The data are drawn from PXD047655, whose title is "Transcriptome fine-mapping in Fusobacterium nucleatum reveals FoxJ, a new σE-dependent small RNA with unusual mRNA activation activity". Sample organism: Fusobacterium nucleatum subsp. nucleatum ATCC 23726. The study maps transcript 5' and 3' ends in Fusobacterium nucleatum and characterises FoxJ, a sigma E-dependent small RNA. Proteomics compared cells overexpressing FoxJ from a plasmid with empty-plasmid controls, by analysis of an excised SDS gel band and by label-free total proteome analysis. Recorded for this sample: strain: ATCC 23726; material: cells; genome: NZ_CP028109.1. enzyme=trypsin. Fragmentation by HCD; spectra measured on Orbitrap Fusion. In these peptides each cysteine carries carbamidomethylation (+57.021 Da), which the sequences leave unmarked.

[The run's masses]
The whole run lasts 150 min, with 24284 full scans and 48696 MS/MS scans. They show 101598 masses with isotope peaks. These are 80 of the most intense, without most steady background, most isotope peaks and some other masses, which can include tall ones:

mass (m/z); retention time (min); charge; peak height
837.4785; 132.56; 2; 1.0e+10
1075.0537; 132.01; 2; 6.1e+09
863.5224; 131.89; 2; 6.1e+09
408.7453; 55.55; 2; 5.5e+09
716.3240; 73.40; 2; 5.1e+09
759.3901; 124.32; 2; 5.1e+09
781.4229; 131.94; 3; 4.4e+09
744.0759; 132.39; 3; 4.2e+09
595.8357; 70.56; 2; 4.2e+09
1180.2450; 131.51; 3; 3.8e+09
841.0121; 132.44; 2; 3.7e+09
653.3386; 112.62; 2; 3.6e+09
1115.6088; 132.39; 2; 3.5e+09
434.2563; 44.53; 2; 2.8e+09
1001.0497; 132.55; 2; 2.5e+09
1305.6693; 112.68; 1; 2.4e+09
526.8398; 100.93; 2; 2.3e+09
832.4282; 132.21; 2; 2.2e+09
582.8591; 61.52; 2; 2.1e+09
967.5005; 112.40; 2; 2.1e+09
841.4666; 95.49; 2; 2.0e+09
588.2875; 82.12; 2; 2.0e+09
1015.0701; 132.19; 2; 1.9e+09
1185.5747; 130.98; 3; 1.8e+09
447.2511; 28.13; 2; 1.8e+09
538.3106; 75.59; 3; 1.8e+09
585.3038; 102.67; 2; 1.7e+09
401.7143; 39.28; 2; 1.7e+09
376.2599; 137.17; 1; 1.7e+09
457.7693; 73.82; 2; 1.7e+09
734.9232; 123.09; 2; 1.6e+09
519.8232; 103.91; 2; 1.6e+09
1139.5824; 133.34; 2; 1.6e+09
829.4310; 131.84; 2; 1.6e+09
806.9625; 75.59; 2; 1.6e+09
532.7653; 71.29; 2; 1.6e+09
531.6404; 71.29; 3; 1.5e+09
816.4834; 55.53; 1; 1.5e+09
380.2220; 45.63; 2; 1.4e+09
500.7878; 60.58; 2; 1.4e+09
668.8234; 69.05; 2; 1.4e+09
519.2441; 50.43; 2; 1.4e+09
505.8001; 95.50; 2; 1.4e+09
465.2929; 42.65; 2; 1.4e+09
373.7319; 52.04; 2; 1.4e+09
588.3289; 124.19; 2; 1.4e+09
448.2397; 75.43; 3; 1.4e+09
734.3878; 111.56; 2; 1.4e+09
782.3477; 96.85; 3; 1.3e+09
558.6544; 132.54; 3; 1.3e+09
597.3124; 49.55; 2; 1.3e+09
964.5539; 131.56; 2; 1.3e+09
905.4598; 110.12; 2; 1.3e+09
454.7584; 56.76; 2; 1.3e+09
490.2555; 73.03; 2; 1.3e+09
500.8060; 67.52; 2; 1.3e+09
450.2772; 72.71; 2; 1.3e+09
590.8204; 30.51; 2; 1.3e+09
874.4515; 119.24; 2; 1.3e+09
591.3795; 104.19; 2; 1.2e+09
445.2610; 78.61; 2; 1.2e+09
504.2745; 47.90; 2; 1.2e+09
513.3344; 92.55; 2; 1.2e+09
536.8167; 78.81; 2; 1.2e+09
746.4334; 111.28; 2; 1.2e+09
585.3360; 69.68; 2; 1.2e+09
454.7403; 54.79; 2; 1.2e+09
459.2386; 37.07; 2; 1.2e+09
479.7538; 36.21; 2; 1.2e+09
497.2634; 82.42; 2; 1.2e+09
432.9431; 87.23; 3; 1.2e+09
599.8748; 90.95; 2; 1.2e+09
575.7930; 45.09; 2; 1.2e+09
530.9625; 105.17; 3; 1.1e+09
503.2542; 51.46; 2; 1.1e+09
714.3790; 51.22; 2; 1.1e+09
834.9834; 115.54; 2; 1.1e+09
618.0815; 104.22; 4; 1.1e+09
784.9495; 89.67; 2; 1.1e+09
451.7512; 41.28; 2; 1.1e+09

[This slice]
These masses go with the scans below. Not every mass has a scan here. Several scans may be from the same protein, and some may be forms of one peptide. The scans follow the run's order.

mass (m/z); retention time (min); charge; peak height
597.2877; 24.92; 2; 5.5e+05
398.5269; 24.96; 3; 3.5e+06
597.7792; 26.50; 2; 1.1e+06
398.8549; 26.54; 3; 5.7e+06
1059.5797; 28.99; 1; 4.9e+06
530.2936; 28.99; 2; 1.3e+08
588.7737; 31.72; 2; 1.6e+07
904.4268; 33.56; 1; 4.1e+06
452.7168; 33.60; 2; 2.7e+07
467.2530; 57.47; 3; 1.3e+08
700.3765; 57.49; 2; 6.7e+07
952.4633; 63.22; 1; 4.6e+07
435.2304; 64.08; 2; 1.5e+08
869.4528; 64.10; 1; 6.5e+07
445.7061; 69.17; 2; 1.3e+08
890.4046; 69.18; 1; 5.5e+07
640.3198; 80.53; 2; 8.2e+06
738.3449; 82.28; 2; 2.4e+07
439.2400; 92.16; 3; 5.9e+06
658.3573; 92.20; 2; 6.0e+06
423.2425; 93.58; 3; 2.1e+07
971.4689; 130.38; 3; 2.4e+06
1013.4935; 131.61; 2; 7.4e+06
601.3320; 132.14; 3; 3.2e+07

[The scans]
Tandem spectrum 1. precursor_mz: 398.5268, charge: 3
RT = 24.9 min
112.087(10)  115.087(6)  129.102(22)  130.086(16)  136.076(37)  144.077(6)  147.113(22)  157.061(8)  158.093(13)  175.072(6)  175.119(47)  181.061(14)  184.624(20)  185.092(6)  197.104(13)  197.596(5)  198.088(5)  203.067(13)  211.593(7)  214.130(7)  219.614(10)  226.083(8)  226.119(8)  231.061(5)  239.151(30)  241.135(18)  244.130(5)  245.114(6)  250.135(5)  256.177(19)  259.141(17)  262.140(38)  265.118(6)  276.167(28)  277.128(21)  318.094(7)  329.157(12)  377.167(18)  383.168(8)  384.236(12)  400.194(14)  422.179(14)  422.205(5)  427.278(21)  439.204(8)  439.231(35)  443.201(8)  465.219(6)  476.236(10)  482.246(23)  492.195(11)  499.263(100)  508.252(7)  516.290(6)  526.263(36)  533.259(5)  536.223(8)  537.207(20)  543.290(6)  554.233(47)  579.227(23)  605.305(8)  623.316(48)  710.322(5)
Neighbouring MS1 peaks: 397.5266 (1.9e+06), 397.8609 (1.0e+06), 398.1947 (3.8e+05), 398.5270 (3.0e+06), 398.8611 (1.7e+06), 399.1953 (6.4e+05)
Fragment ions:
112.087,immonium R-NH3
136.076,immonium Y
158.093,y1-NH3
175.119,y1
219.614,b4-H2O(2+)
226.083,b2-NH3
259.141,y2-NH3
276.167,y2
277.128,b5-H2O(2+)
329.157,internal-GRD
422.205,y3-NH3
439.204,b4-NH3
439.231,y3
443.201,internal-NGRD
476.236,y8(2+)
508.252,y4-H2O
526.263,y4
533.259,y9(2+)
554.233,b5-NH3
605.305,y5-H2O
623.316,y5
Proposed sequence: QNGRDPSYTR, probability 99%

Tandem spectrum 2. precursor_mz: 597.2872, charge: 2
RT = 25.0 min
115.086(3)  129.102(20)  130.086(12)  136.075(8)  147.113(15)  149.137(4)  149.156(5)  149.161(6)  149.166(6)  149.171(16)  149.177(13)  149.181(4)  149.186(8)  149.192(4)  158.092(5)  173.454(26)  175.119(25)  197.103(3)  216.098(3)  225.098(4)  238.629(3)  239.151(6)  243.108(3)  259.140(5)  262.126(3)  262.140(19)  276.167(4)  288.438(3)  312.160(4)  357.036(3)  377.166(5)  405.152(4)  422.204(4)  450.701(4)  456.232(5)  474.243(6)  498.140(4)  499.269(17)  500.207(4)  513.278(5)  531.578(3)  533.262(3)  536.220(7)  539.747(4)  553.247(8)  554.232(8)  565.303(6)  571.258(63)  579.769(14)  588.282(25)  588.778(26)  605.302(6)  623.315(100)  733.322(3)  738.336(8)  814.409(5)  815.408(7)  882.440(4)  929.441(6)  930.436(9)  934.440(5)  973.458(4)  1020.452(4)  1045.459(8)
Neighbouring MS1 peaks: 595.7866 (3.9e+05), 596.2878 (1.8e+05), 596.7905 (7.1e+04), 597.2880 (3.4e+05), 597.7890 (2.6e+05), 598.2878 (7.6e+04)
The same neutral mass as scan 1, at another charge and at about the same time. Recurring here: that scan's y1, y2, y5 and y9(2+).
Fragment ions:
136.075,immonium Y
158.092,y1-NH3
175.119,y1
225.098,b2-H2O
243.108,b2
259.140,y2-NH3
276.167,y2
312.160,y5(2+)
422.204,y3-NH3
450.701,b8-H2O(2+)
456.232,b4
533.262,y9(2+)
553.247,b5-H2O
554.232,b5-NH3
571.258,b5
588.282,p-H2O(2+)
588.778,p-NH3(2+)
605.302,y5-H2O
623.315,y5
738.336,y6
934.440,y8-NH3
Proposed sequence: QNGRDPSYTR, probability 99%

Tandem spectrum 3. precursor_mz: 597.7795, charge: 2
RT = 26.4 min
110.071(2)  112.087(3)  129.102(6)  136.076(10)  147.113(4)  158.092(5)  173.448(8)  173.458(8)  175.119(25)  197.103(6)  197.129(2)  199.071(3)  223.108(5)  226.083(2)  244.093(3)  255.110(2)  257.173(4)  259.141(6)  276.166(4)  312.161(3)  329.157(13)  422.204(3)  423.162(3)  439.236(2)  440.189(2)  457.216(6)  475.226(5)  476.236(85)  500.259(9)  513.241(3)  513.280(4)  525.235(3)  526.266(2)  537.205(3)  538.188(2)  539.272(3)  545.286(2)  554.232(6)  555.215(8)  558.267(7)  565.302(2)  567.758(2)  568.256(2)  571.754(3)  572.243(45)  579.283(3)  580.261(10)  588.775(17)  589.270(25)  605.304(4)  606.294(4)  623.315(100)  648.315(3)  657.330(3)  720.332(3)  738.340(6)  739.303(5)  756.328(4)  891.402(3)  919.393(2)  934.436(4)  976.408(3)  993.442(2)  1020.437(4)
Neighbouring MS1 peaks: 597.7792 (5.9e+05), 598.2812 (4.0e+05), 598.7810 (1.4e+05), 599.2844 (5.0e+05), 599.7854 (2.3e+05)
Compared with scan 2, this peptide measures about 0.98 Da heavier. The peaks in common include that scan's y1, y2, y5, y5(2+) and y6. Moved by the same mass: scan 2's b2 to 244.093, b4 to 457.216, b5 to 572.243.
Fragment ions:
112.087,immonium R-NH3
136.076,immonium Y
158.092,y1-NH3
175.119,y1
226.083,b2-H2O
244.093,b2
259.141,y2-NH3
276.166,y2
312.161,y5(2+)
329.157,internal-N[Deamidated]GR
422.204,y3-NH3
440.189,b4-NH3
457.216,b4
476.236,y8(2+)
525.235,y9-NH3(2+)
526.266,y4
554.232,b5-H2O
555.215,b5-NH3
572.243,b5
588.775,p-H2O(2+)
589.270,p-NH3(2+)
605.304,y5-H2O
606.294,y5-NH3
623.315,y5
720.332,y6-H2O
738.340,y6
739.303,b7-NH3
756.328,b7
891.402,a8
919.393,b8
934.436,y8-NH3
1020.437,b9
Proposed sequence: QN[Deamidated]GRDPSYTR, probability 98%

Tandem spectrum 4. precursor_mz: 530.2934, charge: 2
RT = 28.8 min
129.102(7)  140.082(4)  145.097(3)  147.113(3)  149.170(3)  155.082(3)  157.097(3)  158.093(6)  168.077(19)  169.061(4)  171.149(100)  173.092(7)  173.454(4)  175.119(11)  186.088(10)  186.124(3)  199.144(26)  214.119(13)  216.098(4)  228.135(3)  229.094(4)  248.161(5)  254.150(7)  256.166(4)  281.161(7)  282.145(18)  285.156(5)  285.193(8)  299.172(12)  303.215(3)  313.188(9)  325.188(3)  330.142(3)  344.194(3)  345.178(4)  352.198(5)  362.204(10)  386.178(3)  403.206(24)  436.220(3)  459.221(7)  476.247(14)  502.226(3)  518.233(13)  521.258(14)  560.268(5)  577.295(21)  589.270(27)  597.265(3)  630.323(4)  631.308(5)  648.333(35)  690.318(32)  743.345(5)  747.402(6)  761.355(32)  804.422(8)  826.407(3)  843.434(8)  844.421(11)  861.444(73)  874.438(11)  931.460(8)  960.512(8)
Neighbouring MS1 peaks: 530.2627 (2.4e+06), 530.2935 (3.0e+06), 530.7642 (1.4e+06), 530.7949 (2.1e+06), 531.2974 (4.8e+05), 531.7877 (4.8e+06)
Fragment ions:
129.102,y1-H2O
145.097,internal-AT-CO
147.113,y1
155.082,internal-AT-H2O
157.097,internal-VG
171.149,a2
173.092,internal-AT
199.144,b2
214.119,internal-VGG
216.098,internal-TN
228.135,internal-GVA
229.094,internal-NN
248.161,y2
256.166,b3
285.156,internal-GGVA
285.193,a4
313.188,b4
330.142,internal-TNN
344.194,y3-H2O
345.178,y3-NH3
362.204,y3
459.221,y4-NH3
476.247,y4
560.268,y5-NH3
577.295,y5
630.323,y6-H2O
631.308,y6-NH3
648.333,y6
747.402,y7
804.422,y8
843.434,y9-H2O
844.421,y9-NH3
861.444,y9
960.512,y10
Proposed sequence: VVGGVATNNTK, probability 99%
Probably co-isolated: QGLATADNNR, charge 2, m/z 530.26; its peaks: y1 175.119, b2 186.088, b3 299.172, y3 403.206, y4 518.233, y5 589.270, y6 690.318, y7 761.355, y8 874.438, y9 931.460

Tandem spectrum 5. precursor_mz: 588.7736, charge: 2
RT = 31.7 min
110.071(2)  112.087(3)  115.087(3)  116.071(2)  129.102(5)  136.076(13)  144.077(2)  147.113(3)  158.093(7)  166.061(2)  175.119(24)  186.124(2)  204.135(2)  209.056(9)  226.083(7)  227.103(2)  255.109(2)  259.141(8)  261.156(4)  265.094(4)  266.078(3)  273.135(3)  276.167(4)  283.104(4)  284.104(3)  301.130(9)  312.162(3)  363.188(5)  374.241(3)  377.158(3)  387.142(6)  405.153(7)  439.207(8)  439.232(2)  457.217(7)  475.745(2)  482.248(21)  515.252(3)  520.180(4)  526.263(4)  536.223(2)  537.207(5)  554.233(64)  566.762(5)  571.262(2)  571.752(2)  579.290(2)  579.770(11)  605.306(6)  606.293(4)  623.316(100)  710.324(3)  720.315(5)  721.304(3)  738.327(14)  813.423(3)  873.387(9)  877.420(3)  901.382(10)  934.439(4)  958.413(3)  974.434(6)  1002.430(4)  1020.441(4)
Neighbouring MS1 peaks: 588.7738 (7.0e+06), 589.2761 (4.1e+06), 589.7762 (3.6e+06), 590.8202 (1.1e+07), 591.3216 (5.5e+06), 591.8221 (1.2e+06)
Against scan 1, the neutral mass is about 17.03 Da lighter. Recurring here: scan 1's y1, y2, y3, y4 and y5.
Fragment ions:
112.087,immonium R-NH3
136.076,immonium Y
158.093,y1-NH3
175.119,y1
209.056,b2-NH3
226.083,b2
255.109,a3
259.141,y2-NH3
265.094,b3-H2O
266.078,b3-NH3
276.167,y2
283.104,b3
312.162,y5(2+)
439.207,b4
439.232,y3
526.263,y4
536.223,b5-H2O
537.207,b5-NH3
554.233,b5
579.770,p-H2O(2+)
605.306,y5-H2O
606.293,y5-NH3
623.316,y5
873.387,a8
877.420,y7-NH3
901.382,b8
934.439,y8-NH3
974.434,a9
1002.430,b9
Proposed sequence: [Gln->pyro-Glu]-QNGRDPSYTR, probability 99%

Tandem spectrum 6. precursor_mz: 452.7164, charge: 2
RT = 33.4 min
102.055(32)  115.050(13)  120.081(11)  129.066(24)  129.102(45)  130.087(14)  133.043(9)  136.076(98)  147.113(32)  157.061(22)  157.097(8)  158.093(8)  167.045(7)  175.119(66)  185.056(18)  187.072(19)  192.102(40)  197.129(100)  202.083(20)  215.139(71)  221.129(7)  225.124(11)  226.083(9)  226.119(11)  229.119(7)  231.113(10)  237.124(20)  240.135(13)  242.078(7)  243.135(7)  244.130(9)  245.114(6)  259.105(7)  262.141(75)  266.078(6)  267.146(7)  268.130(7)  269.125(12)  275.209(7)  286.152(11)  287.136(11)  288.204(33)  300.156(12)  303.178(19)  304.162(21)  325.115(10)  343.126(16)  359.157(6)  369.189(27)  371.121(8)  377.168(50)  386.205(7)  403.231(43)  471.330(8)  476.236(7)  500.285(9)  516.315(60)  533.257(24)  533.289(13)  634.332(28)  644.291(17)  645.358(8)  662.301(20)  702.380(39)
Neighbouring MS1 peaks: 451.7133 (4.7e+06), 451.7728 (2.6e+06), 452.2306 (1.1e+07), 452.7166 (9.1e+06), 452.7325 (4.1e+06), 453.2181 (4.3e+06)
Fragment ions:
102.055,a1
129.102,y1-H2O
130.087,y1-NH3
147.113,y1
215.139,a2
225.124,b2-H2O
243.135,b2
244.130,y2-H2O
245.114,y2-NH3
262.141,y2
300.156,internal-IEG
359.157,y3-H2O
377.168,y3
476.236,y4
533.257,y5
644.291,y6-H2O
662.301,y6
Proposed sequence: EIEGVDDK, probability 99%
Probably co-isolated: SNGELVER, charge 2, m/z 452.23; its peaks: y1 175.119, b2 202.083, b3 259.105, y2 304.162, y3 403.231, y4 516.315, y5 645.358, y6 702.380

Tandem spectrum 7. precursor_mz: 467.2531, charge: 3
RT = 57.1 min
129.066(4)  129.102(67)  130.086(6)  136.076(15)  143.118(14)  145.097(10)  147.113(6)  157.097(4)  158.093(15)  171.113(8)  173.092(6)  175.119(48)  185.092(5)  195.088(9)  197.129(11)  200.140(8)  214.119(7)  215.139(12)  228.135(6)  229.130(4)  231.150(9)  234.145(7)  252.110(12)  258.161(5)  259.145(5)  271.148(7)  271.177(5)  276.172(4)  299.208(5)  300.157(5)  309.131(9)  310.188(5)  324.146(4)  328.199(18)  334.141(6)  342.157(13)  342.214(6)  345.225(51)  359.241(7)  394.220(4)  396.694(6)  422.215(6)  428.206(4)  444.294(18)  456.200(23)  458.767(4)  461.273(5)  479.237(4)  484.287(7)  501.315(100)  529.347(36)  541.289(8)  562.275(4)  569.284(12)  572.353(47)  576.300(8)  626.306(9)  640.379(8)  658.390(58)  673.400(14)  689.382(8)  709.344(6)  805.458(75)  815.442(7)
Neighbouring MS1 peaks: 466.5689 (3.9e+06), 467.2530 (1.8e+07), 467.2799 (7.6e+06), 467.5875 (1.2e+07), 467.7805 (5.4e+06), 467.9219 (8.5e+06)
Fragment ions:
129.066,internal-AG
129.102,internal-GV-CO
143.118,internal-IG-CO
145.097,internal-TA-CO
157.097,internal-GV
158.093,y1-NH3
171.113,internal-IG
173.092,internal-TA
175.119,y1
195.088,internal-GH
200.140,internal-NI-CO
214.119,internal-GVG
228.135,internal-NI
252.110,internal-HN
271.177,y2-NH3
309.131,internal-GHN
324.146,b3-H2O
328.199,y3-NH3
342.157,b3
345.225,y3
422.215,internal-GHNI
428.206,a4
444.294,y4
456.200,b4
484.287,y5-NH3
501.315,y5
541.289,a5
569.284,b5
572.353,y6
626.306,b6
673.400,y7
709.344,b7-H2O
Proposed sequence: FGHNIGTTAGVGIR, probability 99%
Probably co-isolated: KFEGILAR, charge 2, m/z 467.28; its peaks: b2 276.172, y3 359.241, y5 529.347, y6 658.390, y7 805.458

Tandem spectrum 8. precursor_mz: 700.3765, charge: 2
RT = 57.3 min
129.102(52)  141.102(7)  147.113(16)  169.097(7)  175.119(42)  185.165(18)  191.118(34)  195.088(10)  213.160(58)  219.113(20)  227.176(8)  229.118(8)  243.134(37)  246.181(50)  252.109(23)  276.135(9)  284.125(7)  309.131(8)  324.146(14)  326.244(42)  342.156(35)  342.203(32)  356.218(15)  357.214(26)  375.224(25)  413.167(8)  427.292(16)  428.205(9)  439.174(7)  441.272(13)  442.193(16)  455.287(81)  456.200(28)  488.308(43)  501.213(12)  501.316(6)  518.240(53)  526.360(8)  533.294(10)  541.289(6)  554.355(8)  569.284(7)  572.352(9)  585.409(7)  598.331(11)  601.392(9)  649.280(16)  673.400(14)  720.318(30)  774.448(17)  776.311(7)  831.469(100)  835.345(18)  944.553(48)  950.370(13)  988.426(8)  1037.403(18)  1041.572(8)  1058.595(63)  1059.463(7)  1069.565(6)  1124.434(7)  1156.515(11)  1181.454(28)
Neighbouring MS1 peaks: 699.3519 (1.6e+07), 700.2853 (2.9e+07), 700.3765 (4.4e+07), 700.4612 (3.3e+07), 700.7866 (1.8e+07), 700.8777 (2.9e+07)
Same neutral mass as scan 7, at another charge and at about the same time. Recurring here: scan 7's b3, b4, b5, y1, y5, y6 and y7.
Fragment ions:
175.119,y1
309.131,internal-GHN
324.146,b3-H2O
342.156,b3
428.205,a4
439.174,b4-NH3
456.200,b4
501.316,y5
541.289,a5
569.284,b5
572.352,y6
598.331,y12(2+)
673.400,y7
774.448,y8
831.469,y9
944.553,y10
1041.572,y11-NH3
1058.595,y11
Proposed sequence: FGHNIGTTAGVGIR, probability 99%
Probably co-isolated: FAGSSDDAMPMDR, charge 2, m/z 700.29; its peaks: b2 219.113, b3 276.135, y4 518.240, y5 649.280, y6 720.318, y7 835.345, y8 950.370, y9 1037.403, y10 1124.434, y11 1181.454

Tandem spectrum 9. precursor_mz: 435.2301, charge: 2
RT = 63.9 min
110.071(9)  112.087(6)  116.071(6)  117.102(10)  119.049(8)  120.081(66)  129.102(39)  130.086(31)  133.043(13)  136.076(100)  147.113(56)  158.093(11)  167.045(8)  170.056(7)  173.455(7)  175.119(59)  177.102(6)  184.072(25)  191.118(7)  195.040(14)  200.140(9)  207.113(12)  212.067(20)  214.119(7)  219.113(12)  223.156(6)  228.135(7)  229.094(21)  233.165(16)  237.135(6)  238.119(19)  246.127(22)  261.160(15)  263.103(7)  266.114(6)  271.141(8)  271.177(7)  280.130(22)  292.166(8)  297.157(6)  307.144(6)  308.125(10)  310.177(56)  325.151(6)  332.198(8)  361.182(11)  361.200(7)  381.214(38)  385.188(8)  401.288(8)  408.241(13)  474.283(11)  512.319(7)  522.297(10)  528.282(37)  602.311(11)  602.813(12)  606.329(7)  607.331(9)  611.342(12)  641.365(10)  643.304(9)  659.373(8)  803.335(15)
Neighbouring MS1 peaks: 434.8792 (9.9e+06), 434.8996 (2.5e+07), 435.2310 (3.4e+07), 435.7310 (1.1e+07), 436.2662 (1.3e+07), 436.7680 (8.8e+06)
Fragment ions:
120.081,immonium F
129.102,y1-H2O
130.086,y1-NH3
136.076,immonium Y
147.113,y1
191.118,internal-FA-CO
200.140,internal-NI-CO
212.067,b2-NH3
219.113,internal-FA
228.135,internal-NI
229.094,b2
233.165,internal-IF-CO
261.160,internal-IF
292.166,y2-H2O
310.177,y2
325.151,b3-NH3
332.198,internal-IFA
381.214,y3
528.282,y4
641.365,y5
Proposed sequence: NNIFAYK, probability 90%

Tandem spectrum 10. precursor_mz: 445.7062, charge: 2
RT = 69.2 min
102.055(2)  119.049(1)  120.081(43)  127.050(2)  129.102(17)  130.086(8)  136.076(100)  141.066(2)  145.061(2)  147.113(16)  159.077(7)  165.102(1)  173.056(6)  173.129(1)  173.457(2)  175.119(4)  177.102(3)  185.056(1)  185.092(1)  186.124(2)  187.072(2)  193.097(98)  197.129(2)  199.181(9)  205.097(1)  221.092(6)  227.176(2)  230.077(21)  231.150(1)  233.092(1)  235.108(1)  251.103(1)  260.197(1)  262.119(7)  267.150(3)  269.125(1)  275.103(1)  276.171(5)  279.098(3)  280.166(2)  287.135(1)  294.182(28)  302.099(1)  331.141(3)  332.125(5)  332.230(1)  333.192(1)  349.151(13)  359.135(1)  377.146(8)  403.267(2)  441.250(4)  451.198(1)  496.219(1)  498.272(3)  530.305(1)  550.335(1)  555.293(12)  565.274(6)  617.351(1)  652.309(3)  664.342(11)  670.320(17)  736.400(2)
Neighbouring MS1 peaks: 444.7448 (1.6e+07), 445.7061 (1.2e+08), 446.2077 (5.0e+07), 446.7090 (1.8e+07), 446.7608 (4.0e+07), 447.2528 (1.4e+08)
Fragment ions:
120.081,immonium F
129.102,y1-H2O
130.086,y1-NH3
136.076,immonium Y
145.061,internal-DG-CO
147.113,y1
173.056,internal-DG
177.102,internal-GF-CO
193.097,a2
205.097,internal-GF
221.092,b2
230.077,internal-DGG
251.103,internal-YD-CO
262.119,internal-GGF
276.171,y2-H2O
279.098,internal-YD
294.182,y2
377.146,internal-DGGF
441.250,y3
498.272,y4
555.293,y5
652.309,y6-H2O
670.320,y6
Proposed sequence: GYDGGFFK, probability 99%

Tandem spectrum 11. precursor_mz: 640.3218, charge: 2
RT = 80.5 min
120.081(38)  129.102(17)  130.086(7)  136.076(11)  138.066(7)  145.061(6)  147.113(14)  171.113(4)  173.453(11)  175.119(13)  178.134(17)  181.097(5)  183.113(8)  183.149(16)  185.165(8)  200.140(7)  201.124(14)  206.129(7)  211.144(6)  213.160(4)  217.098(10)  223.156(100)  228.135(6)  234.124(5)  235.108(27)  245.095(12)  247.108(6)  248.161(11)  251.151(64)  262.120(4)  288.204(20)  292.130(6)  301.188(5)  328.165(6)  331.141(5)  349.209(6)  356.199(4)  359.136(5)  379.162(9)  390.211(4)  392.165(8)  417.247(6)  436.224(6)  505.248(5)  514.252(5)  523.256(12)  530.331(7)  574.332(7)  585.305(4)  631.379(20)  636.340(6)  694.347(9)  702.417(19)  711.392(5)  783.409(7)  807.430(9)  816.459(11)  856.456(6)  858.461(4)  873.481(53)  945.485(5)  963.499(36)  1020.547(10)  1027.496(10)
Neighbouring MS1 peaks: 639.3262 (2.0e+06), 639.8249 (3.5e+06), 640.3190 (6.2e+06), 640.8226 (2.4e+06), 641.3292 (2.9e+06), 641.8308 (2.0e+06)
Fragment ions:
120.081,immonium F
145.061,b2
175.119,y1
288.204,y2
417.247,y3
530.331,y4
631.379,y5
702.417,y6
816.459,y7
856.456,y8-NH3
873.481,y8
1020.547,y9
Proposed sequence: SGN[Deamidated]FGNATLELR, probability 80% / SGNFGNATLELR as its M+1 isotope, probability 20%

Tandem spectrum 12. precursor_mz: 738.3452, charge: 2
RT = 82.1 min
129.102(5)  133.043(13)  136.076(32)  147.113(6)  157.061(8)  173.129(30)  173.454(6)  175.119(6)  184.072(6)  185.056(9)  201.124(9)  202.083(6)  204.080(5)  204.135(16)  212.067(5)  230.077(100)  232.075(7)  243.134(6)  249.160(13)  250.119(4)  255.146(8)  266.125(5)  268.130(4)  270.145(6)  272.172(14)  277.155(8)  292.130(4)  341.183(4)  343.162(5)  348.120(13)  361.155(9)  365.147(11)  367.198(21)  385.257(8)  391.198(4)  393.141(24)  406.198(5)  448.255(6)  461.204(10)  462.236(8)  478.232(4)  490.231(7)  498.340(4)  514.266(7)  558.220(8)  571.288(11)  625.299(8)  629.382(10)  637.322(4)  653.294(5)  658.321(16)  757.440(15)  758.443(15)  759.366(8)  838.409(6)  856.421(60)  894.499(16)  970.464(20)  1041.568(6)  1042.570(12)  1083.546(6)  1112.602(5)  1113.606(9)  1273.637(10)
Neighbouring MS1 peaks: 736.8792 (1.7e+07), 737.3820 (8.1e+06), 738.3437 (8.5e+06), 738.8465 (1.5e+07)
Fragment ions:
129.102,y1-H2O
136.076,immonium Y
147.113,y1
202.083,a2
204.135,y2
212.067,b2-H2O
230.077,b2
249.160,internal-YL-CO
277.155,internal-YL
292.130,internal-SGF
343.162,internal-PTSG
365.147,a3
367.198,y3
391.198,internal-NYL
393.141,b3
490.231,internal-PTSGF
514.266,y4
571.288,y5
653.294,internal-PTSGFY
658.321,y6
759.366,y7
838.409,y8-H2O
856.421,y8
970.464,y9
1083.546,y10
Proposed sequence: N[Deamidated]NYLNPTSGFYGK, probability 55% / NN[Deamidated]YLNPTSGFYGK, probability 45%

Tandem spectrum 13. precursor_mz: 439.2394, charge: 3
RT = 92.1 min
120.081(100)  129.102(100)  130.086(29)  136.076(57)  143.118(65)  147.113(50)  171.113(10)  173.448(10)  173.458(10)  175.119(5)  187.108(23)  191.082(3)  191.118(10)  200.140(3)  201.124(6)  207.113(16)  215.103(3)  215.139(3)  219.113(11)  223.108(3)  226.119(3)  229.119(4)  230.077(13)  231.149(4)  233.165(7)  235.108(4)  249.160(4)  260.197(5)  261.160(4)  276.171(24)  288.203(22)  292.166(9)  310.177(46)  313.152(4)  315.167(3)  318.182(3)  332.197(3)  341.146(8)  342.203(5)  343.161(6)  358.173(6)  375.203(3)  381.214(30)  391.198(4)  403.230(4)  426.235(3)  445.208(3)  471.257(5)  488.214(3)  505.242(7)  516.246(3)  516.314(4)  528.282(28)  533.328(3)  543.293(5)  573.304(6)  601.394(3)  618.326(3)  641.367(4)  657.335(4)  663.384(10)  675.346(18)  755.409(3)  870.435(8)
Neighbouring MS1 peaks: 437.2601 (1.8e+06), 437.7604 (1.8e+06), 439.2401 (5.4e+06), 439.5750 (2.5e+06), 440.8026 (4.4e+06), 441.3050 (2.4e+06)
Compared with scan 9, the neutral mass is about 446.25 Da heavier. The peaks in common include scan 9's y1, y2, y3, y4 and y5. Shifted by that mass: scan 9's b2 to 675.346 (b6 here).
Fragment ions:
120.081,immonium F
129.102,y1-H2O
130.086,y1-NH3
136.076,immonium Y
143.118,a2
147.113,y1
171.113,b2
191.118,internal-FA-CO
207.113,internal-AY-CO
219.113,internal-FA
230.077,internal-N[Deamidated]N
233.165,internal-LF-CO
235.108,internal-AY
261.160,internal-LF
276.171,internal-FK
292.166,y2-H2O
310.177,y2
318.182,b3
332.197,internal-IFA
343.161,internal-N[Deamidated]NI
358.173,internal-KN[Deamidated]N
375.203,internal-NIF
381.214,y3
391.198,internal-FKN[Deamidated]
471.257,internal-KN[Deamidated]NI
505.242,internal-FKN[Deamidated]N
528.282,y4
543.293,b5-H2O
573.304,y9(2+)
641.367,y5
657.335,b6-H2O
675.346,b6
755.409,y6
870.435,y7
Proposed sequence: GLFKN[Deamidated]NIFAYK, probability 90% / GLFKNN[Deamidated]IFAYK, probability 5%

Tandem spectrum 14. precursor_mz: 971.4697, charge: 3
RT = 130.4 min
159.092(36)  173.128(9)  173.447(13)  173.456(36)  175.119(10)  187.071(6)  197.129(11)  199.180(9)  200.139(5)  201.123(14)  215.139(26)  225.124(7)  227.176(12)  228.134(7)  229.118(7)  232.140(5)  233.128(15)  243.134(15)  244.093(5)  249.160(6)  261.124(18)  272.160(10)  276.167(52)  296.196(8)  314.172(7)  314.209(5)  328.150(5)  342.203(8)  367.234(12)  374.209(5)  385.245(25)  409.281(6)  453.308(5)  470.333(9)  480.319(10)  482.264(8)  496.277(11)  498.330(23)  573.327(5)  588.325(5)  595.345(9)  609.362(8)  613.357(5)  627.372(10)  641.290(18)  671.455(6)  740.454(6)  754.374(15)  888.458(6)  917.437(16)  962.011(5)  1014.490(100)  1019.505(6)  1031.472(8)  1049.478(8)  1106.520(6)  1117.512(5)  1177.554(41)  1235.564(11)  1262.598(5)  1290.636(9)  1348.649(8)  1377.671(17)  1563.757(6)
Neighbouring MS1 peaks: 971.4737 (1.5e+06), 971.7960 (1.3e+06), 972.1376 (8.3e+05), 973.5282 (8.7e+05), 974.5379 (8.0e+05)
Fragment ions:
159.092,immonium W
173.128,internal-SI-CO
175.119,y1
187.071,internal-EG
201.123,internal-SI
215.139,a2
225.124,b2-H2O
233.128,internal-YP-CO
243.134,b2
261.124,internal-YP
276.167,y2
374.209,internal-IYP
641.290,y5
754.374,y6
917.437,y7
1014.490,y8
1031.472,b9-H2O
1049.478,b9
1177.554,y9
1235.564,b10
1290.636,y10
1348.649,b11
1377.671,y11
1563.757,y12
Proposed sequence: EIEGVDDKYWLWSIYPYISYDTR as its M+1 isotope, probability 99%

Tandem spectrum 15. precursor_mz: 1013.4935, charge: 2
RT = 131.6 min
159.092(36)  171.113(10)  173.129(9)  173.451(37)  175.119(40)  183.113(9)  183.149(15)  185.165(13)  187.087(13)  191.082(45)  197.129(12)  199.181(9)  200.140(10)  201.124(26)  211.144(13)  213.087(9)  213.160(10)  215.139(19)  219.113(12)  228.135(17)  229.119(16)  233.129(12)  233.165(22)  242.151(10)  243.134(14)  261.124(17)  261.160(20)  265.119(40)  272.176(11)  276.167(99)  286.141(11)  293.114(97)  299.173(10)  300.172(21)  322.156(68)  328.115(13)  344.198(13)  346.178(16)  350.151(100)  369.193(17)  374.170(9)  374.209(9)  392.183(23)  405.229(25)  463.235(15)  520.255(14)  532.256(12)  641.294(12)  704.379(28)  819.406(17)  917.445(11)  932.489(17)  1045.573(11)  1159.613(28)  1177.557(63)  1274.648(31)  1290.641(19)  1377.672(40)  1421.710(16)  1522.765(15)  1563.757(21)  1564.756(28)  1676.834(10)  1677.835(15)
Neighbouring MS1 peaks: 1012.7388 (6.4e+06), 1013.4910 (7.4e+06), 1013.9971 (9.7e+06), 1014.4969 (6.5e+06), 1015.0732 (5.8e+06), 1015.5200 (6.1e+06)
Fragment ions:
159.092,immonium W
175.119,y1
276.167,y2
322.156,a2
350.151,b2
374.170,y3-NH3
374.209,internal-IYP
463.235,b3
641.294,y5
917.445,y7
1177.557,y9
1290.641,y10
1377.672,y11
1563.757,y12
1564.756,y12 isotope
1676.834,y13
1677.835,y13 isotope
Proposed sequence: YWLWSIYPYISYDTR, probability 99%

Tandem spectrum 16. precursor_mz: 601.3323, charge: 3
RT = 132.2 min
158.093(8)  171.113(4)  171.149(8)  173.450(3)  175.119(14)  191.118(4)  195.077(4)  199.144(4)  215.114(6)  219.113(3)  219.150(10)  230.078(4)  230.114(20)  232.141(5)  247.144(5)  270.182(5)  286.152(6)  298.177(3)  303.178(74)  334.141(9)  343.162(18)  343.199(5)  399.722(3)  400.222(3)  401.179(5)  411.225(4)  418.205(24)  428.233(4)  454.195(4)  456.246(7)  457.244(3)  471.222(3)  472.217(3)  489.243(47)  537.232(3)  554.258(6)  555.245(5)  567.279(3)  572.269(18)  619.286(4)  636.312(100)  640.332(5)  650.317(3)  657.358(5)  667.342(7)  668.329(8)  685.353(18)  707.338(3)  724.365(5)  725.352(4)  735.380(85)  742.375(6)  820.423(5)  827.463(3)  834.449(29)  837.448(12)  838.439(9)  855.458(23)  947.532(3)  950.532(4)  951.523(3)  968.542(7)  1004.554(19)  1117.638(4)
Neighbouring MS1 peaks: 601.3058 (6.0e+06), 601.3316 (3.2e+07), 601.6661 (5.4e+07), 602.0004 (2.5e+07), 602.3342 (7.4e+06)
Fragment ions:
158.093,y1-NH3
171.113,internal-IG
171.149,internal-VV-CO
175.119,y1
191.118,internal-FA-CO
199.144,internal-VV
215.114,y2-NH3
219.113,internal-FA
219.150,internal-VF-CO
230.078,internal-ND
230.114,b2
232.141,y2
247.144,internal-VF
270.182,internal-GLV
286.152,y3-NH3
303.178,y3
334.141,internal-FAD
343.162,internal-LND
343.199,b3
401.179,y4-NH3
418.205,y4
456.246,internal-LNDI
457.244,b4
471.222,internal-QLND
472.217,y5-NH3
489.243,y5
554.258,b5-H2O
555.245,b5-NH3
572.269,b5
619.286,y6-NH3
636.312,y6
657.358,a6
667.342,b6-H2O
668.329,b6-NH3
685.353,b6
735.380,y7
827.463,a8
834.449,y8
837.448,b8-H2O
838.439,b8-NH3
855.458,b8
947.532,y9
950.532,b9-H2O
951.523,b9-NH3
968.542,b9
1004.554,y10
1117.638,y11
Proposed sequence: TQLNDIIGLVVFADAGR, probability 50% / TQLNDIIGIVVFADAGR, probability 50%

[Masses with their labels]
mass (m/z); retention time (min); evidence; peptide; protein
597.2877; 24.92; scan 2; QNGRDPSYTR; Outer membrane protein, OMP85 family (D5REY3)
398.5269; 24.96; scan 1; QNGRDPSYTR; Outer membrane protein, OMP85 family (D5REY3)
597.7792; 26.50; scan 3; QN[Deamidated]GRDPSYTR; Outer membrane protein, OMP85 family (D5REY3)
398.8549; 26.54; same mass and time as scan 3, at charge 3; QN[Deamidated]GRDPSYTR; Outer membrane protein, OMP85 family (D5REY3)
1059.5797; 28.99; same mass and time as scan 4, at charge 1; VVGGVATNNTK; Outer membrane protein, OMP85 family (D5REY3)
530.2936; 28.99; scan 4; VVGGVATNNTK; Outer membrane protein, OMP85 family (D5REY3)
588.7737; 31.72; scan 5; [Gln->pyro-Glu]-QNGRDPSYTR; Outer membrane protein, OMP85 family (D5REY3)
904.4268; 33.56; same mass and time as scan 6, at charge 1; EIEGVDDK; Outer membrane protein, OMP85 family (D5REY3)
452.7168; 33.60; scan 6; EIEGVDDK; Outer membrane protein, OMP85 family (D5REY3)
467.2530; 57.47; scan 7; FGHNIGTTAGVGIR; Outer membrane protein, OMP85 family (D5REY3)
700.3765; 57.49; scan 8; FGHNIGTTAGVGIR; Outer membrane protein, OMP85 family (D5REY3)
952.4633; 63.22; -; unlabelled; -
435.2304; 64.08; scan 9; NNIFAYK; Outer membrane protein, OMP85 family (D5REY3)
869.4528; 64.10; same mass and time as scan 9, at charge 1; NNIFAYK; Outer membrane protein, OMP85 family (D5REY3)
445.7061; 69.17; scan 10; GYDGGFFK; Outer membrane protein, OMP85 family (D5REY3)
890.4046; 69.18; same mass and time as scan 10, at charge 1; GYDGGFFK; Outer membrane protein, OMP85 family (D5REY3)
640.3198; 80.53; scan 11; SGN[Deamidated]FGNATLELR (uncertain); Outer membrane protein, OMP85 family (D5REY3)
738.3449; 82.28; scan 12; N[Deamidated]NYLNPTSGFYGK (site uncertain); Outer membrane protein, OMP85 family (D5REY3)
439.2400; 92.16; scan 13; GLFKN[Deamidated]NIFAYK (site uncertain); Outer membrane protein, OMP85 family (D5REY3)
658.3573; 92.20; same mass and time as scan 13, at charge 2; GLFKN[Deamidated]NIFAYK (site uncertain); Outer membrane protein, OMP85 family (D5REY3)
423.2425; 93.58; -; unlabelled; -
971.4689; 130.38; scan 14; EIEGVDDKYWLWSIYPYISYDTR as its M+1 isotope; Outer membrane protein, OMP85 family (D5REY3)
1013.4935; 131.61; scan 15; YWLWSIYPYISYDTR; Outer membrane protein, OMP85 family (D5REY3)
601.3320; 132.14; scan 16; TQLNDIIGLVVFADAGR (I or L uncertain); Outer membrane protein, OMP85 family (D5REY3)

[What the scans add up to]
- Scans 1, 2, 3, 4, 5, 6, 7, 8, 9, 10, 11, 12, 13, 14, 15 and 16: 12 peptides of Outer membrane protein, OMP85 family (HMPREF0397_1768, D5REY3). These scans cover residues 500-535, 548-559, 564-585, 600-607, 620-636, 640-649 and 654-667 of its 702 residues.